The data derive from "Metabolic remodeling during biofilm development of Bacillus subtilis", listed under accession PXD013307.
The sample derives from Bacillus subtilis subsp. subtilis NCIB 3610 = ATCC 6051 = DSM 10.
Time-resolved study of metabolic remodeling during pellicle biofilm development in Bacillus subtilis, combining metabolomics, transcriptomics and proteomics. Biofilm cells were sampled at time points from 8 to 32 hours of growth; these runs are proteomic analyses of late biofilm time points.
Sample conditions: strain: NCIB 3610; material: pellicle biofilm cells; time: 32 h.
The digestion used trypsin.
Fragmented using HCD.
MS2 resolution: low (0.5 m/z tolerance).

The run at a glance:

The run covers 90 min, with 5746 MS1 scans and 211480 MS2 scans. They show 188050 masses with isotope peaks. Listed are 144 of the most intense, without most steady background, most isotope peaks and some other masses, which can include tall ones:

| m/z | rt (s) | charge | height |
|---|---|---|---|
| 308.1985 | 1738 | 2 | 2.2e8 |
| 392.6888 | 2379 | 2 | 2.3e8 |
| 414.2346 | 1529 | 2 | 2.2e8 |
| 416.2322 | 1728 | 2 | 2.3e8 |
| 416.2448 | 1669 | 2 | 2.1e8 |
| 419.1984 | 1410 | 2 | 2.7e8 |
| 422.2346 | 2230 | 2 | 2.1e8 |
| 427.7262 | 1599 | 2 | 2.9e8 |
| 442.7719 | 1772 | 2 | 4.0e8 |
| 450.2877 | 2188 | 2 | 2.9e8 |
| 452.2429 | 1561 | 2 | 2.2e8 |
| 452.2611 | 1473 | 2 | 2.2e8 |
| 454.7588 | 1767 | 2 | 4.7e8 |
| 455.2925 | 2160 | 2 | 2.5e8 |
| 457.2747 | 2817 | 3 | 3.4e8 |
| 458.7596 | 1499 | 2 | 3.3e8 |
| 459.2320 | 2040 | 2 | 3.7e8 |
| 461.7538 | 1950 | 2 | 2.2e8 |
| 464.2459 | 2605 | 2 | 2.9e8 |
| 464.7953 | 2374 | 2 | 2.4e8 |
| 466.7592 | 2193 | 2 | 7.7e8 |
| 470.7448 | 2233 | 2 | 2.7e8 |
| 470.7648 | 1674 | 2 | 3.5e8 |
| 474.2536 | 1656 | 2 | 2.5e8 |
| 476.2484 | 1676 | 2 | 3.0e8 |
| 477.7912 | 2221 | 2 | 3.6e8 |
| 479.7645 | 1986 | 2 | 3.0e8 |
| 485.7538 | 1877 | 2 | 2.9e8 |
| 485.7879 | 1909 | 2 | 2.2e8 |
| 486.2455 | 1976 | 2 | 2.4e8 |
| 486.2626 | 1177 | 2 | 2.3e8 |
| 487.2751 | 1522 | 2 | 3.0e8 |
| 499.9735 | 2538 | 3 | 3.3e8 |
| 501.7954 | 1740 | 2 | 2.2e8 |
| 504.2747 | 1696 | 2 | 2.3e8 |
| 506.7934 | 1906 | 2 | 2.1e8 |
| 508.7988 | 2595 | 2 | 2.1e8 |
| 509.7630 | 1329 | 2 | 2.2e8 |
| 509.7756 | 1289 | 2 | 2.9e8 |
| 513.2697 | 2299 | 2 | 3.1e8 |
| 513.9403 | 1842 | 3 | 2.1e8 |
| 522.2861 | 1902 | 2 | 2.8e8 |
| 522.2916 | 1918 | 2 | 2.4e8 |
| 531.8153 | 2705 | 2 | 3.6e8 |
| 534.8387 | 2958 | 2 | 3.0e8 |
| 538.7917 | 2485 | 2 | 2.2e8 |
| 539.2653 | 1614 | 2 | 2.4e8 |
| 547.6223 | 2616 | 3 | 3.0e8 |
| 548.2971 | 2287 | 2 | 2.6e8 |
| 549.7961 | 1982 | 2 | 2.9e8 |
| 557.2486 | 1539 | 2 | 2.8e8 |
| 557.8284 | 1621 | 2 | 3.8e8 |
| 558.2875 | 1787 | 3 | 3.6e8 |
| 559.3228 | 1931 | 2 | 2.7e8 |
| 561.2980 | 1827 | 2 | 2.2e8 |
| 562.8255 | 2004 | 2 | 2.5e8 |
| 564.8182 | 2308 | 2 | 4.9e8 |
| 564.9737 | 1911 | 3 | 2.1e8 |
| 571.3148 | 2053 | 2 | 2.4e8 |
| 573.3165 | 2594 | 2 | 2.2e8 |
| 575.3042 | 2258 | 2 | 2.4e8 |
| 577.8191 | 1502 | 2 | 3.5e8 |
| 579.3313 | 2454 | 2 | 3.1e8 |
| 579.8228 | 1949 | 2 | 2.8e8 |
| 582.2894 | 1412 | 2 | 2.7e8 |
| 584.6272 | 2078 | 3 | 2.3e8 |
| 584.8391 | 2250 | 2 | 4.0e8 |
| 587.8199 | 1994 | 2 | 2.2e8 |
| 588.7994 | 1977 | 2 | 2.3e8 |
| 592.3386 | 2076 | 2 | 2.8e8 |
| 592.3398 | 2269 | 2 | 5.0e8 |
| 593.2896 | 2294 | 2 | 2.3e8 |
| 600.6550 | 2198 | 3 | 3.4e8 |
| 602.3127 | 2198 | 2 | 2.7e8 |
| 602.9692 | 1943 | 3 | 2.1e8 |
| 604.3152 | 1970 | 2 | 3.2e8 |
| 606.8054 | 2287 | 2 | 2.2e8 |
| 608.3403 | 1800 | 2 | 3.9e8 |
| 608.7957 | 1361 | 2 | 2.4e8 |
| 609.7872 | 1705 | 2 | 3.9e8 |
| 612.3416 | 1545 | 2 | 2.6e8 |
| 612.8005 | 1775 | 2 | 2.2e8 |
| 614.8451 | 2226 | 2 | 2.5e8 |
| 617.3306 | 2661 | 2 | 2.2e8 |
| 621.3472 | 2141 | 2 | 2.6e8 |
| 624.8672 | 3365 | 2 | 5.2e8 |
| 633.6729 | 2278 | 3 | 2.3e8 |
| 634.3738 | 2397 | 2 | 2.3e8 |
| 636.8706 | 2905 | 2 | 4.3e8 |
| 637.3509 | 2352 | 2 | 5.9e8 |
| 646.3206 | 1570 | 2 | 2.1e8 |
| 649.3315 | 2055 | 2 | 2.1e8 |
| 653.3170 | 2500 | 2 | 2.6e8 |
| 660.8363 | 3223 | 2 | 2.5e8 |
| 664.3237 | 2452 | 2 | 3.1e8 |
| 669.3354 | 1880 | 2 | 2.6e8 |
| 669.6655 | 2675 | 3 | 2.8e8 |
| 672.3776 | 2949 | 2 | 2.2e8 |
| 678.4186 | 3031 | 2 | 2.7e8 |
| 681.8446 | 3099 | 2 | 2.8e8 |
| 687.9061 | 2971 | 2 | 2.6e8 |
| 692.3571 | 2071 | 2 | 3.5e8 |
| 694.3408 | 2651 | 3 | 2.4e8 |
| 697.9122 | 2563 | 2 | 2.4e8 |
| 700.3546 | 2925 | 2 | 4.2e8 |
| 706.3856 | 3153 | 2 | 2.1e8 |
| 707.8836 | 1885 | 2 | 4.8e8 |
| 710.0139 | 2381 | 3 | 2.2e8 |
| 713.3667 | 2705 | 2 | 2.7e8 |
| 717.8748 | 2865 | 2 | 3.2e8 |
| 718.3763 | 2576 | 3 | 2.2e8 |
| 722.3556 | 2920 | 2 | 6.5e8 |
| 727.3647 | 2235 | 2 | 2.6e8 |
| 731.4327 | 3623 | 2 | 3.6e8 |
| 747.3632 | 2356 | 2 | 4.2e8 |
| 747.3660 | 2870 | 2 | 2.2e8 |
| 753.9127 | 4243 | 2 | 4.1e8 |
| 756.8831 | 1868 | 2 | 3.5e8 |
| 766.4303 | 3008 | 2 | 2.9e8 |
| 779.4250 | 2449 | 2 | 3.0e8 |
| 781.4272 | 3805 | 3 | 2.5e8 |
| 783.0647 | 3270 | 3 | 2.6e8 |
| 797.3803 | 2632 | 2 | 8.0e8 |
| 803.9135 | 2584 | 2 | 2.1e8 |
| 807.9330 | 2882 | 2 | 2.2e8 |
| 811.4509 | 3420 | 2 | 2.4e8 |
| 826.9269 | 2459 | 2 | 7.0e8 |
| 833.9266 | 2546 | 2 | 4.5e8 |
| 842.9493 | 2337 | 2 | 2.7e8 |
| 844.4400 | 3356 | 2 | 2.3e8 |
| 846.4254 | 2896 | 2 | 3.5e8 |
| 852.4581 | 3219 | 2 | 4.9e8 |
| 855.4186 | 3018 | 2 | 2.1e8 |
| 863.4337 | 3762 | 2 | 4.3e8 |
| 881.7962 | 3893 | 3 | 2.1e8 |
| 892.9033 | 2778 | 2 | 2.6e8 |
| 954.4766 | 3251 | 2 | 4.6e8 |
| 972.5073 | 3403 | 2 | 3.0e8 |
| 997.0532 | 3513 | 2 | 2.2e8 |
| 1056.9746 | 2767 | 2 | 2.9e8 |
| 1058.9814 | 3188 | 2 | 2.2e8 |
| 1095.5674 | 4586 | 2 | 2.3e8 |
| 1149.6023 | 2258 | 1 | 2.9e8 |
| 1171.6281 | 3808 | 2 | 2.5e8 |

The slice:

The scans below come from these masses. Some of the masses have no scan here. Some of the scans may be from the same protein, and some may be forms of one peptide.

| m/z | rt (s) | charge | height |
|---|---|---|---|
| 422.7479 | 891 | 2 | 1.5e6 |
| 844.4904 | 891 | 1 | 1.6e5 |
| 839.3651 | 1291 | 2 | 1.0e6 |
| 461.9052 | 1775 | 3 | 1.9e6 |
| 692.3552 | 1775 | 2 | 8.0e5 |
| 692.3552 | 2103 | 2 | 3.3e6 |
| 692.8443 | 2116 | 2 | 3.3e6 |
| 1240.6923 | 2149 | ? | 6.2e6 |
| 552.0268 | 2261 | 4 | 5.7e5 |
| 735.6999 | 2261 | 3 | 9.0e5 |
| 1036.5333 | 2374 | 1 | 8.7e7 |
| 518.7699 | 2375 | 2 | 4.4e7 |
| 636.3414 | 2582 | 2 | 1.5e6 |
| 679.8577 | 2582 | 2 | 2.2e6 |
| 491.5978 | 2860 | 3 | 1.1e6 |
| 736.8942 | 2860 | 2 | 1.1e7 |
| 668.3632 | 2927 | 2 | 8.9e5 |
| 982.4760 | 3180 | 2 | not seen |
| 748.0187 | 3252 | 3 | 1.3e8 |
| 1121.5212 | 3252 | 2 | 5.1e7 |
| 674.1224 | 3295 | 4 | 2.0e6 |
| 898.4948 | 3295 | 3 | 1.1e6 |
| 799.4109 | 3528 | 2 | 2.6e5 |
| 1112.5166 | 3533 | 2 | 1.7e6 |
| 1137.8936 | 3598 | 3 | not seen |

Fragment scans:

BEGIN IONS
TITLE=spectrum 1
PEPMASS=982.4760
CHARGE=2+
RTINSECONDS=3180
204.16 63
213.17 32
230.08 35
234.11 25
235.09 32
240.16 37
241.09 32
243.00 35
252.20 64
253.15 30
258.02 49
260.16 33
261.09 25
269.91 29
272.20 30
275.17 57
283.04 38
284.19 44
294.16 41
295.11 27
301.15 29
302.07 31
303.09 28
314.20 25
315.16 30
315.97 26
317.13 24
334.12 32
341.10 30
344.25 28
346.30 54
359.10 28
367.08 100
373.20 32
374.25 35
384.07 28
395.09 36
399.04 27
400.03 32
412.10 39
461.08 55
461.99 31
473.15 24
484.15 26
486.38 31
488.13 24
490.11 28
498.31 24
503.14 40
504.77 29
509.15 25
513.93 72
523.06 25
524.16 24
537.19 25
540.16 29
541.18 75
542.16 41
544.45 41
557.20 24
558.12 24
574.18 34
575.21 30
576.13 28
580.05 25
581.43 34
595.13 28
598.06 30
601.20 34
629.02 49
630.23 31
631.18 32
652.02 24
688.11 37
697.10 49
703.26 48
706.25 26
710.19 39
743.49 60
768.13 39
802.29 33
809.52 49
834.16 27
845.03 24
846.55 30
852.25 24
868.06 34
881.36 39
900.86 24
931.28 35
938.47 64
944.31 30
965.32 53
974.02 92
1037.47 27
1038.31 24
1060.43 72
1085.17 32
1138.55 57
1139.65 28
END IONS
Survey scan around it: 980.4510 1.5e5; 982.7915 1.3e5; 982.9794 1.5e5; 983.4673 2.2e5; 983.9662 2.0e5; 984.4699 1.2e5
Interpretation: GGHDFDLDSSVFLLDAAGK (prob. 99%)
Peak assignments:
204.16	y(2)
275.17	y(3)
346.30	y(4)
461.08	y(5)
574.18	y(6)
252.20	b(3)
367.08	b(4)
629.02	b(6)
944.31	b(9)
234.11	b(3)-H2O

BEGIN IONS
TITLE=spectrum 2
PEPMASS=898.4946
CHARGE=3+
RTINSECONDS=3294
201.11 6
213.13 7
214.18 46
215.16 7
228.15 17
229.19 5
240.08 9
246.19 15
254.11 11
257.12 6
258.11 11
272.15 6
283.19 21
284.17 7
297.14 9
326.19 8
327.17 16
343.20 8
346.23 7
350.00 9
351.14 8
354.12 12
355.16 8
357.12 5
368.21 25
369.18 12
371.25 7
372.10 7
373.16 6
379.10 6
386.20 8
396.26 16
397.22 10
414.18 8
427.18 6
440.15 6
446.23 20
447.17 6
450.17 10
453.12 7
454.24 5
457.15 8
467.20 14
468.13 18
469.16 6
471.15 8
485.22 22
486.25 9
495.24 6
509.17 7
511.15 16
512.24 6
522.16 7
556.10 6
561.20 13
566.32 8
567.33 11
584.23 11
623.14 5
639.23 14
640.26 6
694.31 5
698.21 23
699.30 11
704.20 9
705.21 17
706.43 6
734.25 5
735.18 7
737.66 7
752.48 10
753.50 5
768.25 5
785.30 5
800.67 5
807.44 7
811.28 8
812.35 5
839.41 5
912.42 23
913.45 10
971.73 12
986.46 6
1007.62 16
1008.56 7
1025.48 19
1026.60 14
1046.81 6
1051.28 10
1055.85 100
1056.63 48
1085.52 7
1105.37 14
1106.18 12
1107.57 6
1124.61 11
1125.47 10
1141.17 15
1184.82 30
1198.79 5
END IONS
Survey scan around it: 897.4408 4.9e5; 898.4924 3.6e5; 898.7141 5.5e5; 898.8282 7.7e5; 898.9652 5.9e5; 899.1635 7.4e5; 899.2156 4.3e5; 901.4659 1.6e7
Interpretation: VNLSAVPANIDKISFVITIHDAEAR (prob. 99%)
Peak assignments:
246.19	y(2)
446.23	y(4)
561.20	y(5)
698.21	y(6)
811.28	y(7)
912.42	y(8)
1025.48	y(9)
1124.61	y(10)
971.73	y(17)++
1055.85	y(19)++
704.20	y(19)+++
1105.37	y(20)++
214.18	b(2)
327.17	b(3)
414.18	b(4)
485.22	b(5)
584.23	b(6)
752.48	b(8)
228.15	y(2)-H2O
357.12	y(3)-H2O
1107.57	y(10)-NH3
396.26	b(4)-H2O
467.20	b(5)-H2O
566.32	b(6)-H2O
567.33	b(6)-NH3
386.20	a(4)
447.17	y(4) 13C
486.25	b(5) 13C
699.30	y(6) 13C
753.50	b(8) 13C
812.35	y(7) 13C
913.45	y(8) 13C
1026.60	y(9) 13C

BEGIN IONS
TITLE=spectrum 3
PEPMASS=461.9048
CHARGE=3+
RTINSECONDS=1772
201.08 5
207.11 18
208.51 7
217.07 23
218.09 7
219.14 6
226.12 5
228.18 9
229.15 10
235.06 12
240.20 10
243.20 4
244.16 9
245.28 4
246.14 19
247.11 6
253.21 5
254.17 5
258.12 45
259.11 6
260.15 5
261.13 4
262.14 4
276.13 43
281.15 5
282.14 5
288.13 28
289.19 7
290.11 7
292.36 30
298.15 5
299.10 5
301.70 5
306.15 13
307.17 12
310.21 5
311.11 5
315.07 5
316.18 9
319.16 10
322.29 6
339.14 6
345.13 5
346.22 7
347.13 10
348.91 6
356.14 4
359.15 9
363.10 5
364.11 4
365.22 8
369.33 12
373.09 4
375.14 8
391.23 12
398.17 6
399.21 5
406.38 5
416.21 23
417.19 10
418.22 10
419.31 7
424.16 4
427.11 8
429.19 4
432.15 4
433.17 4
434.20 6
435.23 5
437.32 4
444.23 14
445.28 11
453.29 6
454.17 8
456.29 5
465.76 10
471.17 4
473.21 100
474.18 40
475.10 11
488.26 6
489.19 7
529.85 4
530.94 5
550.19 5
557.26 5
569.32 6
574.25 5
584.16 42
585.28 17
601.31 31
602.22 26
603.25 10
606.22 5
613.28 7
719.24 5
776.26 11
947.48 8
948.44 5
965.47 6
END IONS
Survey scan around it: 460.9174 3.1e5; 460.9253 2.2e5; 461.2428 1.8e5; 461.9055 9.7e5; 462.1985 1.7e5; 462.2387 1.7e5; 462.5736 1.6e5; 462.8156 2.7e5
Interpretation: FSAIGSGYQGGLAR (prob. 99%)
Peak assignments:
246.14	y(2)
359.15	y(3)
416.21	y(4)
473.21	y(5)
601.31	y(6)
965.47	y(10)
235.06	b(2)
306.15	b(3)
947.48	y(10)-H2O
217.07	b(2)-H2O
288.13	b(3)-H2O
207.11	a(2)
391.23	a(4)
474.18	y(5) 13C

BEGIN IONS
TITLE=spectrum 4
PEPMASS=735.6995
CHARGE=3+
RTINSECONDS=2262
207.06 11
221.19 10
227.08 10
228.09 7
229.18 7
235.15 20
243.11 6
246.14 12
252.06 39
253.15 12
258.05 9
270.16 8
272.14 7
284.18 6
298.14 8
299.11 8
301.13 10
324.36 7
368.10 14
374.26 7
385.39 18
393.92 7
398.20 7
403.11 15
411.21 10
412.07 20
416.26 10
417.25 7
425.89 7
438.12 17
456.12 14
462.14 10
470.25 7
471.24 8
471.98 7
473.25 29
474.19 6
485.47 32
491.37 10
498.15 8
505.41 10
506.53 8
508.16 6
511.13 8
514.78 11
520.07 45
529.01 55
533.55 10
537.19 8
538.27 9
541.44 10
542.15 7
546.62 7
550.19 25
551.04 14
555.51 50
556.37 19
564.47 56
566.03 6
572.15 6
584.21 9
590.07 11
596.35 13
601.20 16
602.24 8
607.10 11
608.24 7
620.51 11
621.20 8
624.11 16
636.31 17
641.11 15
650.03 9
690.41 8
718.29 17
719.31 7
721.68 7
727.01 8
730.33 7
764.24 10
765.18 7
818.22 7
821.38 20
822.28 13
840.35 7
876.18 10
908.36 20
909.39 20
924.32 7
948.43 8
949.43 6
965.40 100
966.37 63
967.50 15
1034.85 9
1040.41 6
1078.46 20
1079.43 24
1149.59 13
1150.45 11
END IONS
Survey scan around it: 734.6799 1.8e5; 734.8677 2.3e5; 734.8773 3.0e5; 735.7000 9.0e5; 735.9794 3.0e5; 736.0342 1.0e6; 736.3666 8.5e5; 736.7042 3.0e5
Relative to scan 3, this peptide measures about 821.38 Da heavier. Shared peaks include scan 3's y(2), y(4), y(5), y(6) and y(10).
Interpretation: HNGEWK[Butyryl]FSAIGSGYQGGLAR (prob. 85%); or anything else (prob. 15%)
Peak assignments:
246.14	y(2)
416.26	y(4)
473.25	y(5)
601.20	y(6)
301.13	y(6)++
764.24	y(7)
821.38	y(8)
908.36	y(9)
965.40	y(10)
1078.46	y(11)
1149.59	y(12)
252.06	b(2)
438.12	b(4)
624.11	b(5)
485.47	b(7)++
529.01	b(8)++
564.47	b(9)++
398.20	y(4)-H2O
948.43	y(10)-NH3
602.24	y(6) 13C
966.37	y(10) 13C
1150.45	y(12) 13C

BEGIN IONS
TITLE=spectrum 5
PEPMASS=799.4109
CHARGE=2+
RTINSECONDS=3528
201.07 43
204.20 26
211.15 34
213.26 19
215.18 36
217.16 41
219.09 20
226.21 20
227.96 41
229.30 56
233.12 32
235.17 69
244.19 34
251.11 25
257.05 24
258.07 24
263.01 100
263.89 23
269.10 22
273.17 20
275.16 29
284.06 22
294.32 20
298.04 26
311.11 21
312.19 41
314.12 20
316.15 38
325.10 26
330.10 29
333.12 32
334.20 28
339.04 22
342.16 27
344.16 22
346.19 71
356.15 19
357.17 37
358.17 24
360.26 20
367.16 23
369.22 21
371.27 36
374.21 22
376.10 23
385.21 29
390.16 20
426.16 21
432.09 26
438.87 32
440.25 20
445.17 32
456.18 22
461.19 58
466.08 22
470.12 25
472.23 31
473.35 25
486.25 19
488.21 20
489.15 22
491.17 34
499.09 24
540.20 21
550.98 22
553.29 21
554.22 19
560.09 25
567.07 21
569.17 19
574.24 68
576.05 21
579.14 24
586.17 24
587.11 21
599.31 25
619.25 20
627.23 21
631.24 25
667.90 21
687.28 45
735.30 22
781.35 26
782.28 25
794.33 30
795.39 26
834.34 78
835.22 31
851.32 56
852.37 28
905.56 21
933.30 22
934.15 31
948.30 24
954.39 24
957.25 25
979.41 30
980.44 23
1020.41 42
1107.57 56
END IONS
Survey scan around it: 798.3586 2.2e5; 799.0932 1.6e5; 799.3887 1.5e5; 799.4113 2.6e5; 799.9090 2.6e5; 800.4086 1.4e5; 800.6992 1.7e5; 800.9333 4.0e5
Compared with scan 1, the neutral mass is about 366.13 Da lighter. The peaks in common include scan 1's y(2), y(3), y(4), y(5) and y(6). Moved by the same mass: that scan's b(6) to 263.01 (b(2) here).
Interpretation: FDLDSSVFLLDAAGK (prob. 99%)
Peak assignments:
204.20	y(2)
275.16	y(3)
346.19	y(4)
461.19	y(5)
574.24	y(6)
687.28	y(7)
344.16	y(7)++
834.34	y(8)
1020.41	y(10)
1107.57	y(11)
263.01	b(2)
376.10	b(3)
491.17	b(4)
257.05	y(3)-H2O
258.07	y(3)-NH3
560.09	b(5)-H2O
235.17	a(2)
835.22	y(8) 13C

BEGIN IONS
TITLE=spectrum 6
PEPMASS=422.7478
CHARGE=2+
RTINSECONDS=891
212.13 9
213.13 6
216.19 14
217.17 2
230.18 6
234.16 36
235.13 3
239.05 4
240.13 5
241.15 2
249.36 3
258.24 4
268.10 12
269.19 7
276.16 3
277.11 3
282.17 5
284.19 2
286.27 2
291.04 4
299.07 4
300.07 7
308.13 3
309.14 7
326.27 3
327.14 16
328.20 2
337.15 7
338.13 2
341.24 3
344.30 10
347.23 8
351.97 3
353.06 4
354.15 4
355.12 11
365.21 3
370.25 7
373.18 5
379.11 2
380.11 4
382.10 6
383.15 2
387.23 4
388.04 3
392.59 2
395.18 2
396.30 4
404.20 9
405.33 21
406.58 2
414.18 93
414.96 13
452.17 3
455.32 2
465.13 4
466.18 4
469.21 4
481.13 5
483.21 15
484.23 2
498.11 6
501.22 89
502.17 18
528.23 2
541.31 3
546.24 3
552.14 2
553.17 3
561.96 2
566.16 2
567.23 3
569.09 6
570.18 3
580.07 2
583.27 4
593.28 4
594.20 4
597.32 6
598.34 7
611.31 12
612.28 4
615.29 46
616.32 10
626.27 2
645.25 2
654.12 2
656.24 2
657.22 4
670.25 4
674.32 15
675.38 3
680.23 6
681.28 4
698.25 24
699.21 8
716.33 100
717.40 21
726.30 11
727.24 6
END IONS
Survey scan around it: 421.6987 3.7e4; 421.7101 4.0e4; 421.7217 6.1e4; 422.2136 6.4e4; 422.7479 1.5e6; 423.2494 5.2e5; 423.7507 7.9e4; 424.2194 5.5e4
Interpretation: KTNPGLSK (prob. 99%)
Peak assignments:
234.16	y(2)
347.23	y(3)
404.20	y(4)
501.22	y(5)
615.29	y(6)
716.33	y(7)
230.18	b(2)
611.31	b(6)
698.25	b(7)
483.21	y(5)-H2O
597.32	y(6)-H2O
212.13	b(2)-H2O
327.14	b(3)-NH3
593.28	b(6)-H2O
414.18	precursor-H2O++
502.17	y(5) 13C
612.28	b(6) 13C
616.32	y(6) 13C
699.21	b(7) 13C
717.40	y(7) 13C

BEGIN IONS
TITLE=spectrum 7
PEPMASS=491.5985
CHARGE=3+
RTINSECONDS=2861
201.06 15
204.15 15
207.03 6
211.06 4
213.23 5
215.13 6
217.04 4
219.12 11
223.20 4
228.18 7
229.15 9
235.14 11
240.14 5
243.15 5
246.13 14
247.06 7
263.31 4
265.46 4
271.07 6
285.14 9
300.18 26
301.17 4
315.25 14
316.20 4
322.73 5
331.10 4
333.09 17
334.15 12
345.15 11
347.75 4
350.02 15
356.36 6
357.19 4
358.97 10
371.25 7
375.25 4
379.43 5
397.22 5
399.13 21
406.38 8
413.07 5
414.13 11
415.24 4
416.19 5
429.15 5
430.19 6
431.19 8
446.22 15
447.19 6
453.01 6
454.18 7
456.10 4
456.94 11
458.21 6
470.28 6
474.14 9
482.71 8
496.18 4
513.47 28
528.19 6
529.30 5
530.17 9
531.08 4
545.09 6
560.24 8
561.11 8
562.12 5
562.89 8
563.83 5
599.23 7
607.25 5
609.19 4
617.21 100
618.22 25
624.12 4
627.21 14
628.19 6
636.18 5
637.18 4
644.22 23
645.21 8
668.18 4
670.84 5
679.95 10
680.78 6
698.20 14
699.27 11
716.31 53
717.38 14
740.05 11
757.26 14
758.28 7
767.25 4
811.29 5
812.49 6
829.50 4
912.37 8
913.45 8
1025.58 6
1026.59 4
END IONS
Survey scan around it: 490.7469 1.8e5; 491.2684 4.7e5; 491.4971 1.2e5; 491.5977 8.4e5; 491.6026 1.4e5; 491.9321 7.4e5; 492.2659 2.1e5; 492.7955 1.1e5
Interpretation: ISFVITIHDAEAR via the M+1 peak (prob. 85%); or anything else (prob. 15%)
Peak assignments:
246.13	y(2)
375.25	y(3)
446.22	y(4)
698.20	y(6)
350.02	y(6)++
811.29	y(7)
912.37	y(8)
456.94	y(8)++
1025.58	y(9)
513.47	y(9)++
679.95	y(12)++
201.06	b(2)
560.24	b(5)
229.15	y(2)-NH3

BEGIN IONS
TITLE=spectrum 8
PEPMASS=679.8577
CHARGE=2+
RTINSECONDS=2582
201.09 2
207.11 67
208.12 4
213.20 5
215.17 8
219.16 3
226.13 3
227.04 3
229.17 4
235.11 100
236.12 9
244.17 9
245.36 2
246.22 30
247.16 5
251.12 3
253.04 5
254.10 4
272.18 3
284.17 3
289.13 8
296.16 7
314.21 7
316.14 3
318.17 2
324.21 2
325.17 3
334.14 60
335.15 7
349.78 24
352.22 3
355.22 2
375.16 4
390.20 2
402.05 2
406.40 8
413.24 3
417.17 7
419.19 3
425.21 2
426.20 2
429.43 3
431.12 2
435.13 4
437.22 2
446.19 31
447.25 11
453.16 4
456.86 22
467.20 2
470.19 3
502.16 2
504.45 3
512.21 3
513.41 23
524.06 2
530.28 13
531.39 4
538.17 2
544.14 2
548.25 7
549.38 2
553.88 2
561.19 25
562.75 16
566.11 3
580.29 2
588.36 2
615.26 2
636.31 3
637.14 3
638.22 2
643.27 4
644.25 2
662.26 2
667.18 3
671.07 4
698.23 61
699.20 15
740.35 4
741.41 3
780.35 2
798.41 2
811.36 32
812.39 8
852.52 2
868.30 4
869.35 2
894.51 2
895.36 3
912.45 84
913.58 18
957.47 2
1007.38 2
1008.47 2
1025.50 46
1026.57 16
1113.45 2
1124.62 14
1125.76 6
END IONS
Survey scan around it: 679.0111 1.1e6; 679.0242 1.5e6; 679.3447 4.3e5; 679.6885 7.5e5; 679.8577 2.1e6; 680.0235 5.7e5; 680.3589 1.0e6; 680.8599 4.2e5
Against scan 2, this peptide measures about 1334.76 Da lighter. The peaks in common include scan 2's y(2), y(4), y(5), y(6), y(7), y(8), y(9) and y(10).
Interpretation: SFVITIHDAEAR (prob. 99%)
Peak assignments:
246.22	y(2)
375.16	y(3)
446.19	y(4)
561.19	y(5)
698.23	y(6)
349.78	y(6)++
811.36	y(7)
406.40	y(7)++
912.45	y(8)
456.86	y(8)++
1025.50	y(9)
513.41	y(9)++
1124.62	y(10)
562.75	y(10)++
235.11	b(2)
334.14	b(3)
447.25	b(4)
548.25	b(5)
798.41	b(7)
1113.45	b(10)
894.51	y(8)-H2O
1008.47	y(9)-NH3
316.14	b(3)-H2O
530.28	b(5)-H2O
643.27	b(6)-H2O
780.35	b(7)-H2O
207.11	a(2)
531.39	b(5)-H2O 13C
549.38	b(5) 13C
699.20	y(6) 13C
812.39	y(7) 13C
913.58	y(8) 13C
1026.57	y(9) 13C
1125.76	y(10) 13C

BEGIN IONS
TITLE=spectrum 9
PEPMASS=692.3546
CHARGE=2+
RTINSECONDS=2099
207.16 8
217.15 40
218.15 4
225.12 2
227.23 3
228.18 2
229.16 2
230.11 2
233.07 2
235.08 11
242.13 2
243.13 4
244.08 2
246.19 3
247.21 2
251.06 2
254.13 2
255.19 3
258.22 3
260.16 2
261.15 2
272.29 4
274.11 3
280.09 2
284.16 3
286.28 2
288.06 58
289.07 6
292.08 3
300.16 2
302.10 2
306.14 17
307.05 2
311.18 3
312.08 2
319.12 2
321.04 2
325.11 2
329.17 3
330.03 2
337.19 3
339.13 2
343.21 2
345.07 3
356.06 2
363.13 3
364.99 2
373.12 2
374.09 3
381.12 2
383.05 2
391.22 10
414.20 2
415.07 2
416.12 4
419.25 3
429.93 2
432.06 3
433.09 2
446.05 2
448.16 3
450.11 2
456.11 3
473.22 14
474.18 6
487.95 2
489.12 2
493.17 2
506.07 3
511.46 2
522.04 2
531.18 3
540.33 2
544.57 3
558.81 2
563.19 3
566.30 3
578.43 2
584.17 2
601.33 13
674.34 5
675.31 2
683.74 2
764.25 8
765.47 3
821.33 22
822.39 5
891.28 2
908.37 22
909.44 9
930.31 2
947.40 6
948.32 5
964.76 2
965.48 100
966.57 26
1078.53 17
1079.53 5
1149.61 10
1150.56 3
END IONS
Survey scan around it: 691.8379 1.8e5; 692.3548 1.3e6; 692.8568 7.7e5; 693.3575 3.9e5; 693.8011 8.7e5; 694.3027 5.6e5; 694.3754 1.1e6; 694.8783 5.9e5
Same neutral mass as scan 3, in a different charge state, but 5 min later. Recurring here: that scan's b(2), b(3), y(2), y(4), y(5), y(6) and y(10).
Interpretation: FSAIGSGYQGGLAR (prob. 99%)
Peak assignments:
246.19	y(2)
416.12	y(4)
473.22	y(5)
601.33	y(6)
821.33	y(8)
908.37	y(9)
965.48	y(10)
1078.53	y(11)
1149.61	y(12)
235.08	b(2)
306.14	b(3)
419.25	b(4)
563.19	b(6)
947.40	y(10)-H2O
217.15	b(2)-H2O
288.06	b(3)-H2O
207.16	a(2)
391.22	a(4)
448.16	a(5)
474.18	y(5) 13C
822.39	y(8) 13C
909.44	y(9) 13C
966.57	y(10) 13C
1079.53	y(11) 13C
1150.56	y(12) 13C

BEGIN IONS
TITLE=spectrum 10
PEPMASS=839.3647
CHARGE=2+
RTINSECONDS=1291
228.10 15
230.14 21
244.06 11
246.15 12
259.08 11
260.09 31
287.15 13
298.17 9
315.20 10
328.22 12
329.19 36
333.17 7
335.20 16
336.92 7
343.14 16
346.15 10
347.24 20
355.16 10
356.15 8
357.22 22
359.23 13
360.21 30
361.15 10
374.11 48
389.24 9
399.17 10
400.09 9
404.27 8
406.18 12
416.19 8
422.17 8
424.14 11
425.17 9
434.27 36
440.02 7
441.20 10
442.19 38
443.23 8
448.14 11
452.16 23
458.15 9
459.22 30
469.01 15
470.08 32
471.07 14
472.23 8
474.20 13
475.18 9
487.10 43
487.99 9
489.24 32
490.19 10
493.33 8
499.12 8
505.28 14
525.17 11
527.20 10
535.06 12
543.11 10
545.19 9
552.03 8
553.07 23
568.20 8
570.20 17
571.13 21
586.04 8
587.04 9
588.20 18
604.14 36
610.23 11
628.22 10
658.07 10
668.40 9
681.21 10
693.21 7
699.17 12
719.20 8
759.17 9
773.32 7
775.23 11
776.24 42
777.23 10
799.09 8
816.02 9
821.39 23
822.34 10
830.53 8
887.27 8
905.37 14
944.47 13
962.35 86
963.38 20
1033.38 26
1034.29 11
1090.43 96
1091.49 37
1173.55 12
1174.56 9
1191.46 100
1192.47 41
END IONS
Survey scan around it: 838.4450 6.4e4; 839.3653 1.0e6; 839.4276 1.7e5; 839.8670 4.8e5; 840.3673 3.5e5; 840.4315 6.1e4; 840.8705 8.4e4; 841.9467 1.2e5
Interpretation: SGDNLTGAGEGDDENVK (prob. 99%)
Peak assignments:
246.15	y(2)
360.21	y(3)
489.24	y(4)
604.14	y(5)
719.20	y(6)
776.24	y(7)
905.37	y(8)
962.35	y(9)
1033.38	y(10)
1090.43	y(11)
1191.46	y(12)
260.09	b(3)
374.11	b(4)
487.10	b(5)
588.20	b(6)
773.32	b(9)
228.10	y(2)-H2O
343.14	y(3)-NH3
887.27	y(8)-H2O
470.08	b(5)-NH3
570.20	b(6)-H2O
571.13	b(6)-NH3
628.22	b(7)-NH3
346.15	a(4)
459.22	a(5)
830.53	precursor-H2O++
361.15	y(3) 13C
487.99	b(5) 13C
490.19	y(4) 13C
777.23	y(7) 13C
963.38	y(9) 13C
1034.29	y(10) 13C
1091.49	y(11) 13C
1192.47	y(12) 13C

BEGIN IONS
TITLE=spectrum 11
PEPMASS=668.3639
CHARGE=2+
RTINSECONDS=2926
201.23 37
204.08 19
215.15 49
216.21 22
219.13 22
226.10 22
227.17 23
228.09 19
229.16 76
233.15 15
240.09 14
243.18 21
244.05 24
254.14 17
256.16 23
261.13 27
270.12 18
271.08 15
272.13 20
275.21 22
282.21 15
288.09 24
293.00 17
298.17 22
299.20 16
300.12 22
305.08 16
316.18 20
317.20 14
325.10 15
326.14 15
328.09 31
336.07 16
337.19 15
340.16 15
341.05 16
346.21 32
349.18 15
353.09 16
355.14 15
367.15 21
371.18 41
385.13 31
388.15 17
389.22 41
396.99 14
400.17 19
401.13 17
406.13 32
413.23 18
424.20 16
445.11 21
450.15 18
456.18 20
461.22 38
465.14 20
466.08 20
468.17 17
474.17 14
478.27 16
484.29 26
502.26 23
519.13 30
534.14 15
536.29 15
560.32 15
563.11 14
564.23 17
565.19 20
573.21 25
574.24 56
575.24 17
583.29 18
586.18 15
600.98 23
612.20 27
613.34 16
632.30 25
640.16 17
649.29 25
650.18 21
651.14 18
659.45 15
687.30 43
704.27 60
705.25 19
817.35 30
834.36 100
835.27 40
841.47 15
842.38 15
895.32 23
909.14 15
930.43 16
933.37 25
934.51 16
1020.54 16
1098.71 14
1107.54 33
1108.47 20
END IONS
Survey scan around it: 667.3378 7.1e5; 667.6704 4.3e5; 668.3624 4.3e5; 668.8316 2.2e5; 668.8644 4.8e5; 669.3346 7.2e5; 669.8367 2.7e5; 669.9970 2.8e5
Compared with scan 5, this peptide measures about 262.09 Da lighter. Recurring here: scan 5's y(3), y(4), y(5), y(6), y(7), y(8), y(10) and y(11). Shifted by that mass: scan 5's b(4) to 229.16 (b(2) here).
Interpretation: LDSSVFLLDAAGK (prob. 99%)
Peak assignments:
204.08	y(2)
275.21	y(3)
346.21	y(4)
461.22	y(5)
574.24	y(6)
687.30	y(7)
834.36	y(8)
933.37	y(9)
1020.54	y(10)
1107.54	y(11)
229.16	b(2)
316.18	b(3)
502.26	b(5)
649.29	b(6)
328.09	y(4)-H2O
298.17	b(3)-H2O
385.13	b(4)-H2O
484.29	b(5)-H2O
201.23	a(2)
288.09	a(3)
474.17	a(5)
659.45	precursor-H2O++
575.24	y(6) 13C
835.27	y(8) 13C
934.51	y(9) 13C
1108.47	y(11) 13C

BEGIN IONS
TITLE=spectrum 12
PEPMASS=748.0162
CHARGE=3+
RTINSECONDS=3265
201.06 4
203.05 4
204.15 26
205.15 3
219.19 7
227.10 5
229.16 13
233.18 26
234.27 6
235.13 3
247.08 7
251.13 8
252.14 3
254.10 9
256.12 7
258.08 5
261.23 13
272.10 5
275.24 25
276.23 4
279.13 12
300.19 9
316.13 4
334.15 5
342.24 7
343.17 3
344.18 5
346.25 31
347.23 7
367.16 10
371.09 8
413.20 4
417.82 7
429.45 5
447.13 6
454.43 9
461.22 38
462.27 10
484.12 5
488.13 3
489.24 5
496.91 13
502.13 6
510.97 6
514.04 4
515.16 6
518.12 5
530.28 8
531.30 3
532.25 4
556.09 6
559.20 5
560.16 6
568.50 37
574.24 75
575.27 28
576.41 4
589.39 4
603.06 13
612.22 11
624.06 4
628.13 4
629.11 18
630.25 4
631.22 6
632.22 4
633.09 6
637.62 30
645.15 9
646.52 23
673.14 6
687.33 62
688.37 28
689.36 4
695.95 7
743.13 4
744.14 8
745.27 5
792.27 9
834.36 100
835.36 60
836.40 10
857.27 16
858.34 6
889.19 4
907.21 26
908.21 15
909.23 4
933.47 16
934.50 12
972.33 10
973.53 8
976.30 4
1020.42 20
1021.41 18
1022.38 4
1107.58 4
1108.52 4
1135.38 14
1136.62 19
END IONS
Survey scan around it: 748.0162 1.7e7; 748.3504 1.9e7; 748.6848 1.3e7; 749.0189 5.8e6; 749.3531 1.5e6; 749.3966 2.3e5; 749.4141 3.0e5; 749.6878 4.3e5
Against scan 1, the neutral mass is about 278.09 Da heavier. Shared peaks include that scan's y(2), y(3), y(4), y(5) and y(6). Moved by the same mass: scan 1's b(3) to 530.28 (b(5) here), b(4) to 645.15 (b(6) here), b(6) to 907.21 (b(8) here).
Interpretation: YDGGHDFDLDSSVFLLDAAGK (prob. 99%)
Peak assignments:
204.15	y(2)
275.24	y(3)
346.25	y(4)
461.22	y(5)
574.24	y(6)
687.33	y(7)
834.36	y(8)
933.47	y(9)
1107.58	y(11)
857.27	y(16)++
279.13	b(2)
530.28	b(5)
645.15	b(6)
792.27	b(7)
907.21	b(8)
454.43	b(8)++
1135.38	b(10)
568.50	b(10)++
251.13	a(2)
612.22	y(12)++ or b(11)++
1020.42	b(9) or y(10)
462.27	y(5) 13C
531.30	b(5) 13C
575.27	y(6) 13C
688.37	y(7) 13C
835.36	y(8) 13C
908.21	b(8) 13C
934.50	y(9) 13C

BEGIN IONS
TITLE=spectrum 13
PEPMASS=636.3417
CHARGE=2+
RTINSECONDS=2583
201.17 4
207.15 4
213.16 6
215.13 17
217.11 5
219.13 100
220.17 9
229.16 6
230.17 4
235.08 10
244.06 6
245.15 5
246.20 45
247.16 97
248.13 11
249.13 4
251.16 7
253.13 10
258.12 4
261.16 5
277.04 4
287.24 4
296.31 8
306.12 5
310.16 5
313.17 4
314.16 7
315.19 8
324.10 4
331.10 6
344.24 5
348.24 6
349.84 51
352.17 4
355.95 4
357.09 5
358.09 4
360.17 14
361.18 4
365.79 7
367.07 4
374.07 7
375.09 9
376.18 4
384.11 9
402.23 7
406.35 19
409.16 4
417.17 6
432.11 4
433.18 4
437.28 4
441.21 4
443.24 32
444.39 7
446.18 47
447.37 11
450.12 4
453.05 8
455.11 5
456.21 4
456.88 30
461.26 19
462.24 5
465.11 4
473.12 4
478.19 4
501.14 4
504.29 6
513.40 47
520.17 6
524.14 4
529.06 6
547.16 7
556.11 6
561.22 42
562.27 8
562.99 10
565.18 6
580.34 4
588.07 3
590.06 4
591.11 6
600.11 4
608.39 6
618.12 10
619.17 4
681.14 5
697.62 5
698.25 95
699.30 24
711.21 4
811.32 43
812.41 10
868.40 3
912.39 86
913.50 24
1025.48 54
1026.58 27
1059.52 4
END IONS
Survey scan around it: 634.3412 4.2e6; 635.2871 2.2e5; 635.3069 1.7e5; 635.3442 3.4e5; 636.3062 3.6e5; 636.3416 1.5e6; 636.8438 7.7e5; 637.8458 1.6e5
Compared with scan 8, the neutral mass is about 87.03 Da lighter. The two peak together, so the shorter may have broken off the longer in the ion source. Shared peaks include that scan's y(6)++, y(7), y(7)++, y(8), y(8)++, y(9), y(9)++ and y(10)++. Moved by the same mass: that scan's b(3) to 247.16 (b(2) here), b(4) to 360.17 (b(3) here), b(5) to 461.26 (b(4) here).
Interpretation: FVITIHDAEAR (prob. 99%)
Peak assignments:
246.20	y(2)
375.09	y(3)
446.18	y(4)
561.22	y(5)
698.25	y(6)
349.84	y(6)++
811.32	y(7)
406.35	y(7)++
912.39	y(8)
456.88	y(8)++
1025.48	y(9)
513.40	y(9)++
562.99	y(10)++
247.16	b(2)
360.17	b(3)
461.26	b(4)
443.24	b(4)-H2O
219.13	a(2)
433.18	a(4)
361.18	b(3) 13C
444.39	b(4)-H2O 13C
447.37	y(4) 13C
462.24	b(4) 13C
562.27	y(5) 13C
699.30	y(6) 13C
812.41	y(7) 13C
913.50	y(8) 13C
1026.58	y(9) 13C

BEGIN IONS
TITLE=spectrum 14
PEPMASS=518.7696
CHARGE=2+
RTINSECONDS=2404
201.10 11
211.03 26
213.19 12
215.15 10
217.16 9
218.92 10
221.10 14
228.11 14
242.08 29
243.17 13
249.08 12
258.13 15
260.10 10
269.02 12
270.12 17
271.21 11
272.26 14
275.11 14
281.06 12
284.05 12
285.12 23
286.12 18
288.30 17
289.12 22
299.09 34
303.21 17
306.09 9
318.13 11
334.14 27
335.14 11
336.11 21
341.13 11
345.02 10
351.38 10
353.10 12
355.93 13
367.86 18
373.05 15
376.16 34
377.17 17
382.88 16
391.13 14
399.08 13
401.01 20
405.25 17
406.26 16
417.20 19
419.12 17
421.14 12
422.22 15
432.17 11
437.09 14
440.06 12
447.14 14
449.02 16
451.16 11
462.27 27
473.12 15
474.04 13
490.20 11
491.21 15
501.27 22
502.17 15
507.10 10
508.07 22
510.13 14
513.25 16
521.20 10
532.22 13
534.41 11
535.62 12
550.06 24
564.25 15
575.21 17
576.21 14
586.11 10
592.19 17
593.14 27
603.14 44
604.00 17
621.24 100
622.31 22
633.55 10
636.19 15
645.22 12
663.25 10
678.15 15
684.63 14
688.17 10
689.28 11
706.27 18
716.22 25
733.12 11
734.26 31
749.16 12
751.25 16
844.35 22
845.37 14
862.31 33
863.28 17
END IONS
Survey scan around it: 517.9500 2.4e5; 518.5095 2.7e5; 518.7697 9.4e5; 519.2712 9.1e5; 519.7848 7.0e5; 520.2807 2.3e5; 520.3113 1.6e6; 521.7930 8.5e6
Interpretation: IATDYGLQVG (prob. 99%)
Peak assignments:
473.12	y(5)
636.19	y(6)
751.25	y(7)
286.12	b(3)
401.01	b(4)
564.25	b(5)
621.24	b(6)
734.26	b(7)
862.31	b(8)
603.14	b(6)-H2O
716.22	b(7)-H2O
844.35	b(8)-H2O
258.13	a(3)
604.00	b(6)-H2O 13C
622.31	b(6) 13C
845.37	b(8)-H2O 13C
863.28	b(8) 13C

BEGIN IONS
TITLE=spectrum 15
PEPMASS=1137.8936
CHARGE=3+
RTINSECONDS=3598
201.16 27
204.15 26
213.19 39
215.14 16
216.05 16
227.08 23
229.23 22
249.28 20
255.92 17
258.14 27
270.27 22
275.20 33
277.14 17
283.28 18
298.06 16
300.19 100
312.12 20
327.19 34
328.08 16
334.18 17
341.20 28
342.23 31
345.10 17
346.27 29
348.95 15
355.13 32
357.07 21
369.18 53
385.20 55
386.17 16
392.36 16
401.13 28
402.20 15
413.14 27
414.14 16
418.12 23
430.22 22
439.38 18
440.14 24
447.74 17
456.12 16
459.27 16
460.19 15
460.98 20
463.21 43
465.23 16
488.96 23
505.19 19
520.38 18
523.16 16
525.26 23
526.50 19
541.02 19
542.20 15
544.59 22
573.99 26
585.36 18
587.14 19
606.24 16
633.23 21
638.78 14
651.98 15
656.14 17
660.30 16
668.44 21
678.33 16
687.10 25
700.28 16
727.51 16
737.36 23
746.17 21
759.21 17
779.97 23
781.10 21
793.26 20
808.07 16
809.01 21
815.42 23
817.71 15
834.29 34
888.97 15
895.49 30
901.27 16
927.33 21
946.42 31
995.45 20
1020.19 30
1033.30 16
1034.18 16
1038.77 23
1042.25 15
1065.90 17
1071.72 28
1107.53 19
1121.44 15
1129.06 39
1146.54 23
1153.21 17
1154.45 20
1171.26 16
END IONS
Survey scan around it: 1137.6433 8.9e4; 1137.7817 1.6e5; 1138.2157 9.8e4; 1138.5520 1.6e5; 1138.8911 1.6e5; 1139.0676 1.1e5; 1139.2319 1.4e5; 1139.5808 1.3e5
Interpretation: VVVGLGWDTNKYDGGHDFDLDSSVFLLDAAGK via the M+1 peak (prob. 85%); or anything else (prob. 15%)
Peak assignments:
204.15	y(2)
275.20	y(3)
346.27	y(4)
460.98	y(5)
573.99	y(6)
834.29	y(8)
1107.53	y(11)
1121.44	y(21)++
298.06	b(3)
355.13	b(4)
525.26	b(6)
927.33	b(9)
585.36	b(11)++
946.42	b(26)+++

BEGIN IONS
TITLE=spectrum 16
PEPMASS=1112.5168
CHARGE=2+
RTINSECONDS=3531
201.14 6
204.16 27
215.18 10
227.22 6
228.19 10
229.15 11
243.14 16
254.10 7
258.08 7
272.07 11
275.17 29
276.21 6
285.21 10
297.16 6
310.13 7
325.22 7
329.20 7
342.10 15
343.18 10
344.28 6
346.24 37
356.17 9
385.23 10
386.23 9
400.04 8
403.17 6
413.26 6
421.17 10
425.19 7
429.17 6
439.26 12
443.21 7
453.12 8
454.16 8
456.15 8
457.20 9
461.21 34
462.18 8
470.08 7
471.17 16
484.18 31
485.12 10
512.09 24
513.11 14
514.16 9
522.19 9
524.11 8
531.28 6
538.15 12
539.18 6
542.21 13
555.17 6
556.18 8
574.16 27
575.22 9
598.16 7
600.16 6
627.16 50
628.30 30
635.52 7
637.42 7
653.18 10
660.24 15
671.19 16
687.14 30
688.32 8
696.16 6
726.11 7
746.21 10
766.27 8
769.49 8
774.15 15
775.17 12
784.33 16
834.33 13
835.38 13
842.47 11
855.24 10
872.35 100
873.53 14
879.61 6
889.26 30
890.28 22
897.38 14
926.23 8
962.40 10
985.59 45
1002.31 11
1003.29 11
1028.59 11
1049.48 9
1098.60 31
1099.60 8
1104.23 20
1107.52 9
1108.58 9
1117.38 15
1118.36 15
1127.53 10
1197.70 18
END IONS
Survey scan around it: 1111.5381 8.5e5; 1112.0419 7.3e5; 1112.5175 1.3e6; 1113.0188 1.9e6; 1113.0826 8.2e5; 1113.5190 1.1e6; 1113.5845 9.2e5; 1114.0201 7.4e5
Compared with scan 12, the neutral mass is about 18.01 Da lighter. Recurring here: that scan's y(2), y(3), y(4), y(5), y(6), y(8) and y(11). Moved by the same mass: that scan's b(5) to 512.09, b(6) to 627.16, b(7) to 774.15, b(8) to 889.26, b(10) to 1117.38.
Interpretation: YD[Dehydrated]GGHDFDLDSSVFLLDAAGK (prob. 65%); or YDGGHD[Dehydrated]FDLDSSVFLLDAAGK (prob. 20%); or anything else (prob. 15%)
The site of the modification is ambiguous.
Peak assignments for the first candidate:
204.16	y(2)
275.17	y(3)
346.24	y(4)
461.21	y(5)
574.16	y(6)
834.33	y(8)
1107.52	y(11)
512.09	b(5)
627.16	b(6)
774.15	b(7)
889.26	b(8)
1002.31	b(9)
1117.38	b(10)
258.08	y(3)-NH3
329.20	y(4)-NH3
443.21	y(5)-H2O
556.18	y(6)-H2O
243.14	b(2)-H2O
484.18	a(5)
746.21	a(7)
462.18	y(5) 13C
575.22	y(6) 13C

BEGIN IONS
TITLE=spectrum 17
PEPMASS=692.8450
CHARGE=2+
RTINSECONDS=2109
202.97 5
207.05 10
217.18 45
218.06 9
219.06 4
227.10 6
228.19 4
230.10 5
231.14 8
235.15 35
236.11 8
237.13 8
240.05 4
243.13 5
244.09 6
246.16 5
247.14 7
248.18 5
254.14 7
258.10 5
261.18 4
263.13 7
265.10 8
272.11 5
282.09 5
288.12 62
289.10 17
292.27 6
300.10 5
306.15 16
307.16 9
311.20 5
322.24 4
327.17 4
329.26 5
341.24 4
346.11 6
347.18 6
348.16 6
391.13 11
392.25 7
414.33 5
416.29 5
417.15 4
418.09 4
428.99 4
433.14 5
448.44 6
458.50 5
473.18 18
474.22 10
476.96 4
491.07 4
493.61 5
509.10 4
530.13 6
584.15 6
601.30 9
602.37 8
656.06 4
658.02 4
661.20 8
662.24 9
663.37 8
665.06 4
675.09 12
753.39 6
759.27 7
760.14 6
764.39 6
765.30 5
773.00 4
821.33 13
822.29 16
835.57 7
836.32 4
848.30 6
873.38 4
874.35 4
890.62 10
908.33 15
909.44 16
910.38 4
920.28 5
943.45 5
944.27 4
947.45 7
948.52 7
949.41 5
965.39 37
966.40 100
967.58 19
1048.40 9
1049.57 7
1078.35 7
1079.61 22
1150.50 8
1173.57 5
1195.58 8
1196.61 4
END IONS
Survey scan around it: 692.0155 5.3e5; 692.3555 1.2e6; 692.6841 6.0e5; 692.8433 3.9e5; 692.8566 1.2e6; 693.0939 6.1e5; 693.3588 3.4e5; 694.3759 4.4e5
Relative to scan 9, the neutral mass is about 0.98 Da heavier. Shared peaks include scan 9's b(2), b(3), y(2), y(4) and y(5).
Interpretation: FSAIGSGYQ[Deamidated]GGLAR (prob. 80%); or FSAIGSGYQGGLAR via the M+1 peak (prob. 5%)
The 1 Da shift has two readings: isotope or deamidation.
Peak assignments for the first candidate:
246.16	y(2)
416.29	y(4)
473.18	y(5)
822.29	y(8)
909.44	y(9)
966.40	y(10)
1079.61	y(11)
1150.50	y(12)
235.15	b(2)
306.15	b(3)
341.24	y(3)-H2O
217.18	b(2)-H2O
288.12	b(3)-H2O
207.05	a(2)
391.13	a(4)
910.38	y(9) 13C
967.58	y(10) 13C

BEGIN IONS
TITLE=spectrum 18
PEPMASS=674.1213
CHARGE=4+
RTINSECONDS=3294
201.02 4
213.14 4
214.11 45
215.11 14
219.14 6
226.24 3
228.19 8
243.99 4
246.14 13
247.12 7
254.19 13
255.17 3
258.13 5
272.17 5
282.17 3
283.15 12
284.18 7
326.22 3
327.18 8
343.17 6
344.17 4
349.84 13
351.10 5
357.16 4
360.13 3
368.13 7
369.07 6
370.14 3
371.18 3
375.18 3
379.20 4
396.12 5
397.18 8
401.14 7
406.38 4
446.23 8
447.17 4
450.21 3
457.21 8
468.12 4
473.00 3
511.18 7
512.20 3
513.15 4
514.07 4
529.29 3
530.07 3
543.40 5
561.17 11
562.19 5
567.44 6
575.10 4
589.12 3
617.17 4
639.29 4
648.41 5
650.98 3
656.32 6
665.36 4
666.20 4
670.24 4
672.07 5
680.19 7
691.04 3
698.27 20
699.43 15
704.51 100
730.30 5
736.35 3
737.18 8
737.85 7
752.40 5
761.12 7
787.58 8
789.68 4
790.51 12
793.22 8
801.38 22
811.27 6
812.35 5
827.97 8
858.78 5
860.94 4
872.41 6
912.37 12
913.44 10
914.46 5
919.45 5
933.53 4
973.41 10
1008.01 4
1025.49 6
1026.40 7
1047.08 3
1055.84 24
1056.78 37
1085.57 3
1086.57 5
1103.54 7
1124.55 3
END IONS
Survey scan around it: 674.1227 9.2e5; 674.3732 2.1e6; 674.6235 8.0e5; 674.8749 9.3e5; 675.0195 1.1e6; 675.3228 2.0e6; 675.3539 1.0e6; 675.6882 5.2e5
The same neutral mass as scan 2, in a different charge state and at about the same time. Shared peaks include scan 2's y(4), y(5), y(6), y(8), y(9), y(10), y(19)++ and y(19)+++.
Interpretation: VNLSAVPANIDKISFVITIHDAEAR (prob. 99%)
Peak assignments:
246.14	y(2)
375.18	y(3)
446.23	y(4)
561.17	y(5)
698.27	y(6)
349.84	y(6)++
912.37	y(8)
1025.49	y(9)
1124.55	y(10)
1055.84	y(19)++
704.51	y(19)+++
737.18	y(20)+++
214.11	b(2)
327.18	b(3)
752.40	b(8)
357.16	y(3)-H2O
397.18	b(4)-NH3
562.19	y(5) 13C

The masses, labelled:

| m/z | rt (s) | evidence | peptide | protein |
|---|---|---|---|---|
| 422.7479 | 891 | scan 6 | KTNPGLSK | yceD |
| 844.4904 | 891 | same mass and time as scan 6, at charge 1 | KTNPGLSK | yceD |
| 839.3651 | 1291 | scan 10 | SGDNLTGAGEGDDENVK | yceD |
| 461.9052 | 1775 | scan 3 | FSAIGSGYQGGLAR | yceD |
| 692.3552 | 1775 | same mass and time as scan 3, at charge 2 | FSAIGSGYQGGLAR | yceD |
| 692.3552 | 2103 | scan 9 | FSAIGSGYQGGLAR | yceD |
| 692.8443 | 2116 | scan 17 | FSAIGSGYQ[Deamidated]GGLAR (uncertain) | yceD |
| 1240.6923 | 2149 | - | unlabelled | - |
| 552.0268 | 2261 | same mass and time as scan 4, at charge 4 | HNGEWK[Butyryl]FSAIGSGYQGGLAR | yceD |
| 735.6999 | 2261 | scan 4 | HNGEWK[Butyryl]FSAIGSGYQGGLAR | yceD |
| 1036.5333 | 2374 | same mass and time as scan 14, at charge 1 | IATDYGLQVG | yceD |
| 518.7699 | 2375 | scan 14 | IATDYGLQVG | yceD |
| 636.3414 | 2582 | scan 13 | FVITIHDAEAR | yceD |
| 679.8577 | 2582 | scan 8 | SFVITIHDAEAR | yceD |
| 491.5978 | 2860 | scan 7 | ISFVITIHDAEAR via the M+1 peak | yceD |
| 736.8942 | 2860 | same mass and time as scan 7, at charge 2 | ISFVITIHDAEAR via the M+1 peak | yceD |
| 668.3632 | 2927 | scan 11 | LDSSVFLLDAAGK | yceD |
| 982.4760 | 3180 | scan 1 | GGHDFDLDSSVFLLDAAGK | yceD |
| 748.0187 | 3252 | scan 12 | YDGGHDFDLDSSVFLLDAAGK | yceD |
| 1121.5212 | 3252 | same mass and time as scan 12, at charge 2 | YDGGHDFDLDSSVFLLDAAGK | yceD |
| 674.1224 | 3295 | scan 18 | VNLSAVPANIDKISFVITIHDAEAR | yceD |
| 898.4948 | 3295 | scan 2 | VNLSAVPANIDKISFVITIHDAEAR | yceD |
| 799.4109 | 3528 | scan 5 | FDLDSSVFLLDAAGK | yceD |
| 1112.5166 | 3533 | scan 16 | YD[Dehydrated]GGHDFDLDSSVFLLDAAGK (site uncertain) | yceD |
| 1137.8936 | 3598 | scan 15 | VVVGLGWDTNKYDGGHDFDLDSSVFLLDAAGK via the M+1 peak | yceD |

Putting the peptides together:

- Scans 1, 2, 3, 4, 5, 6, 7, 8, 9, 10, 11, 12, 13, 14, 15, 16, 17 and 18: 14 peptides of General stress protein 16U (yceD, P80875). These scans cover residues 15-54, 77-118 and 164-193 of its 193 residues.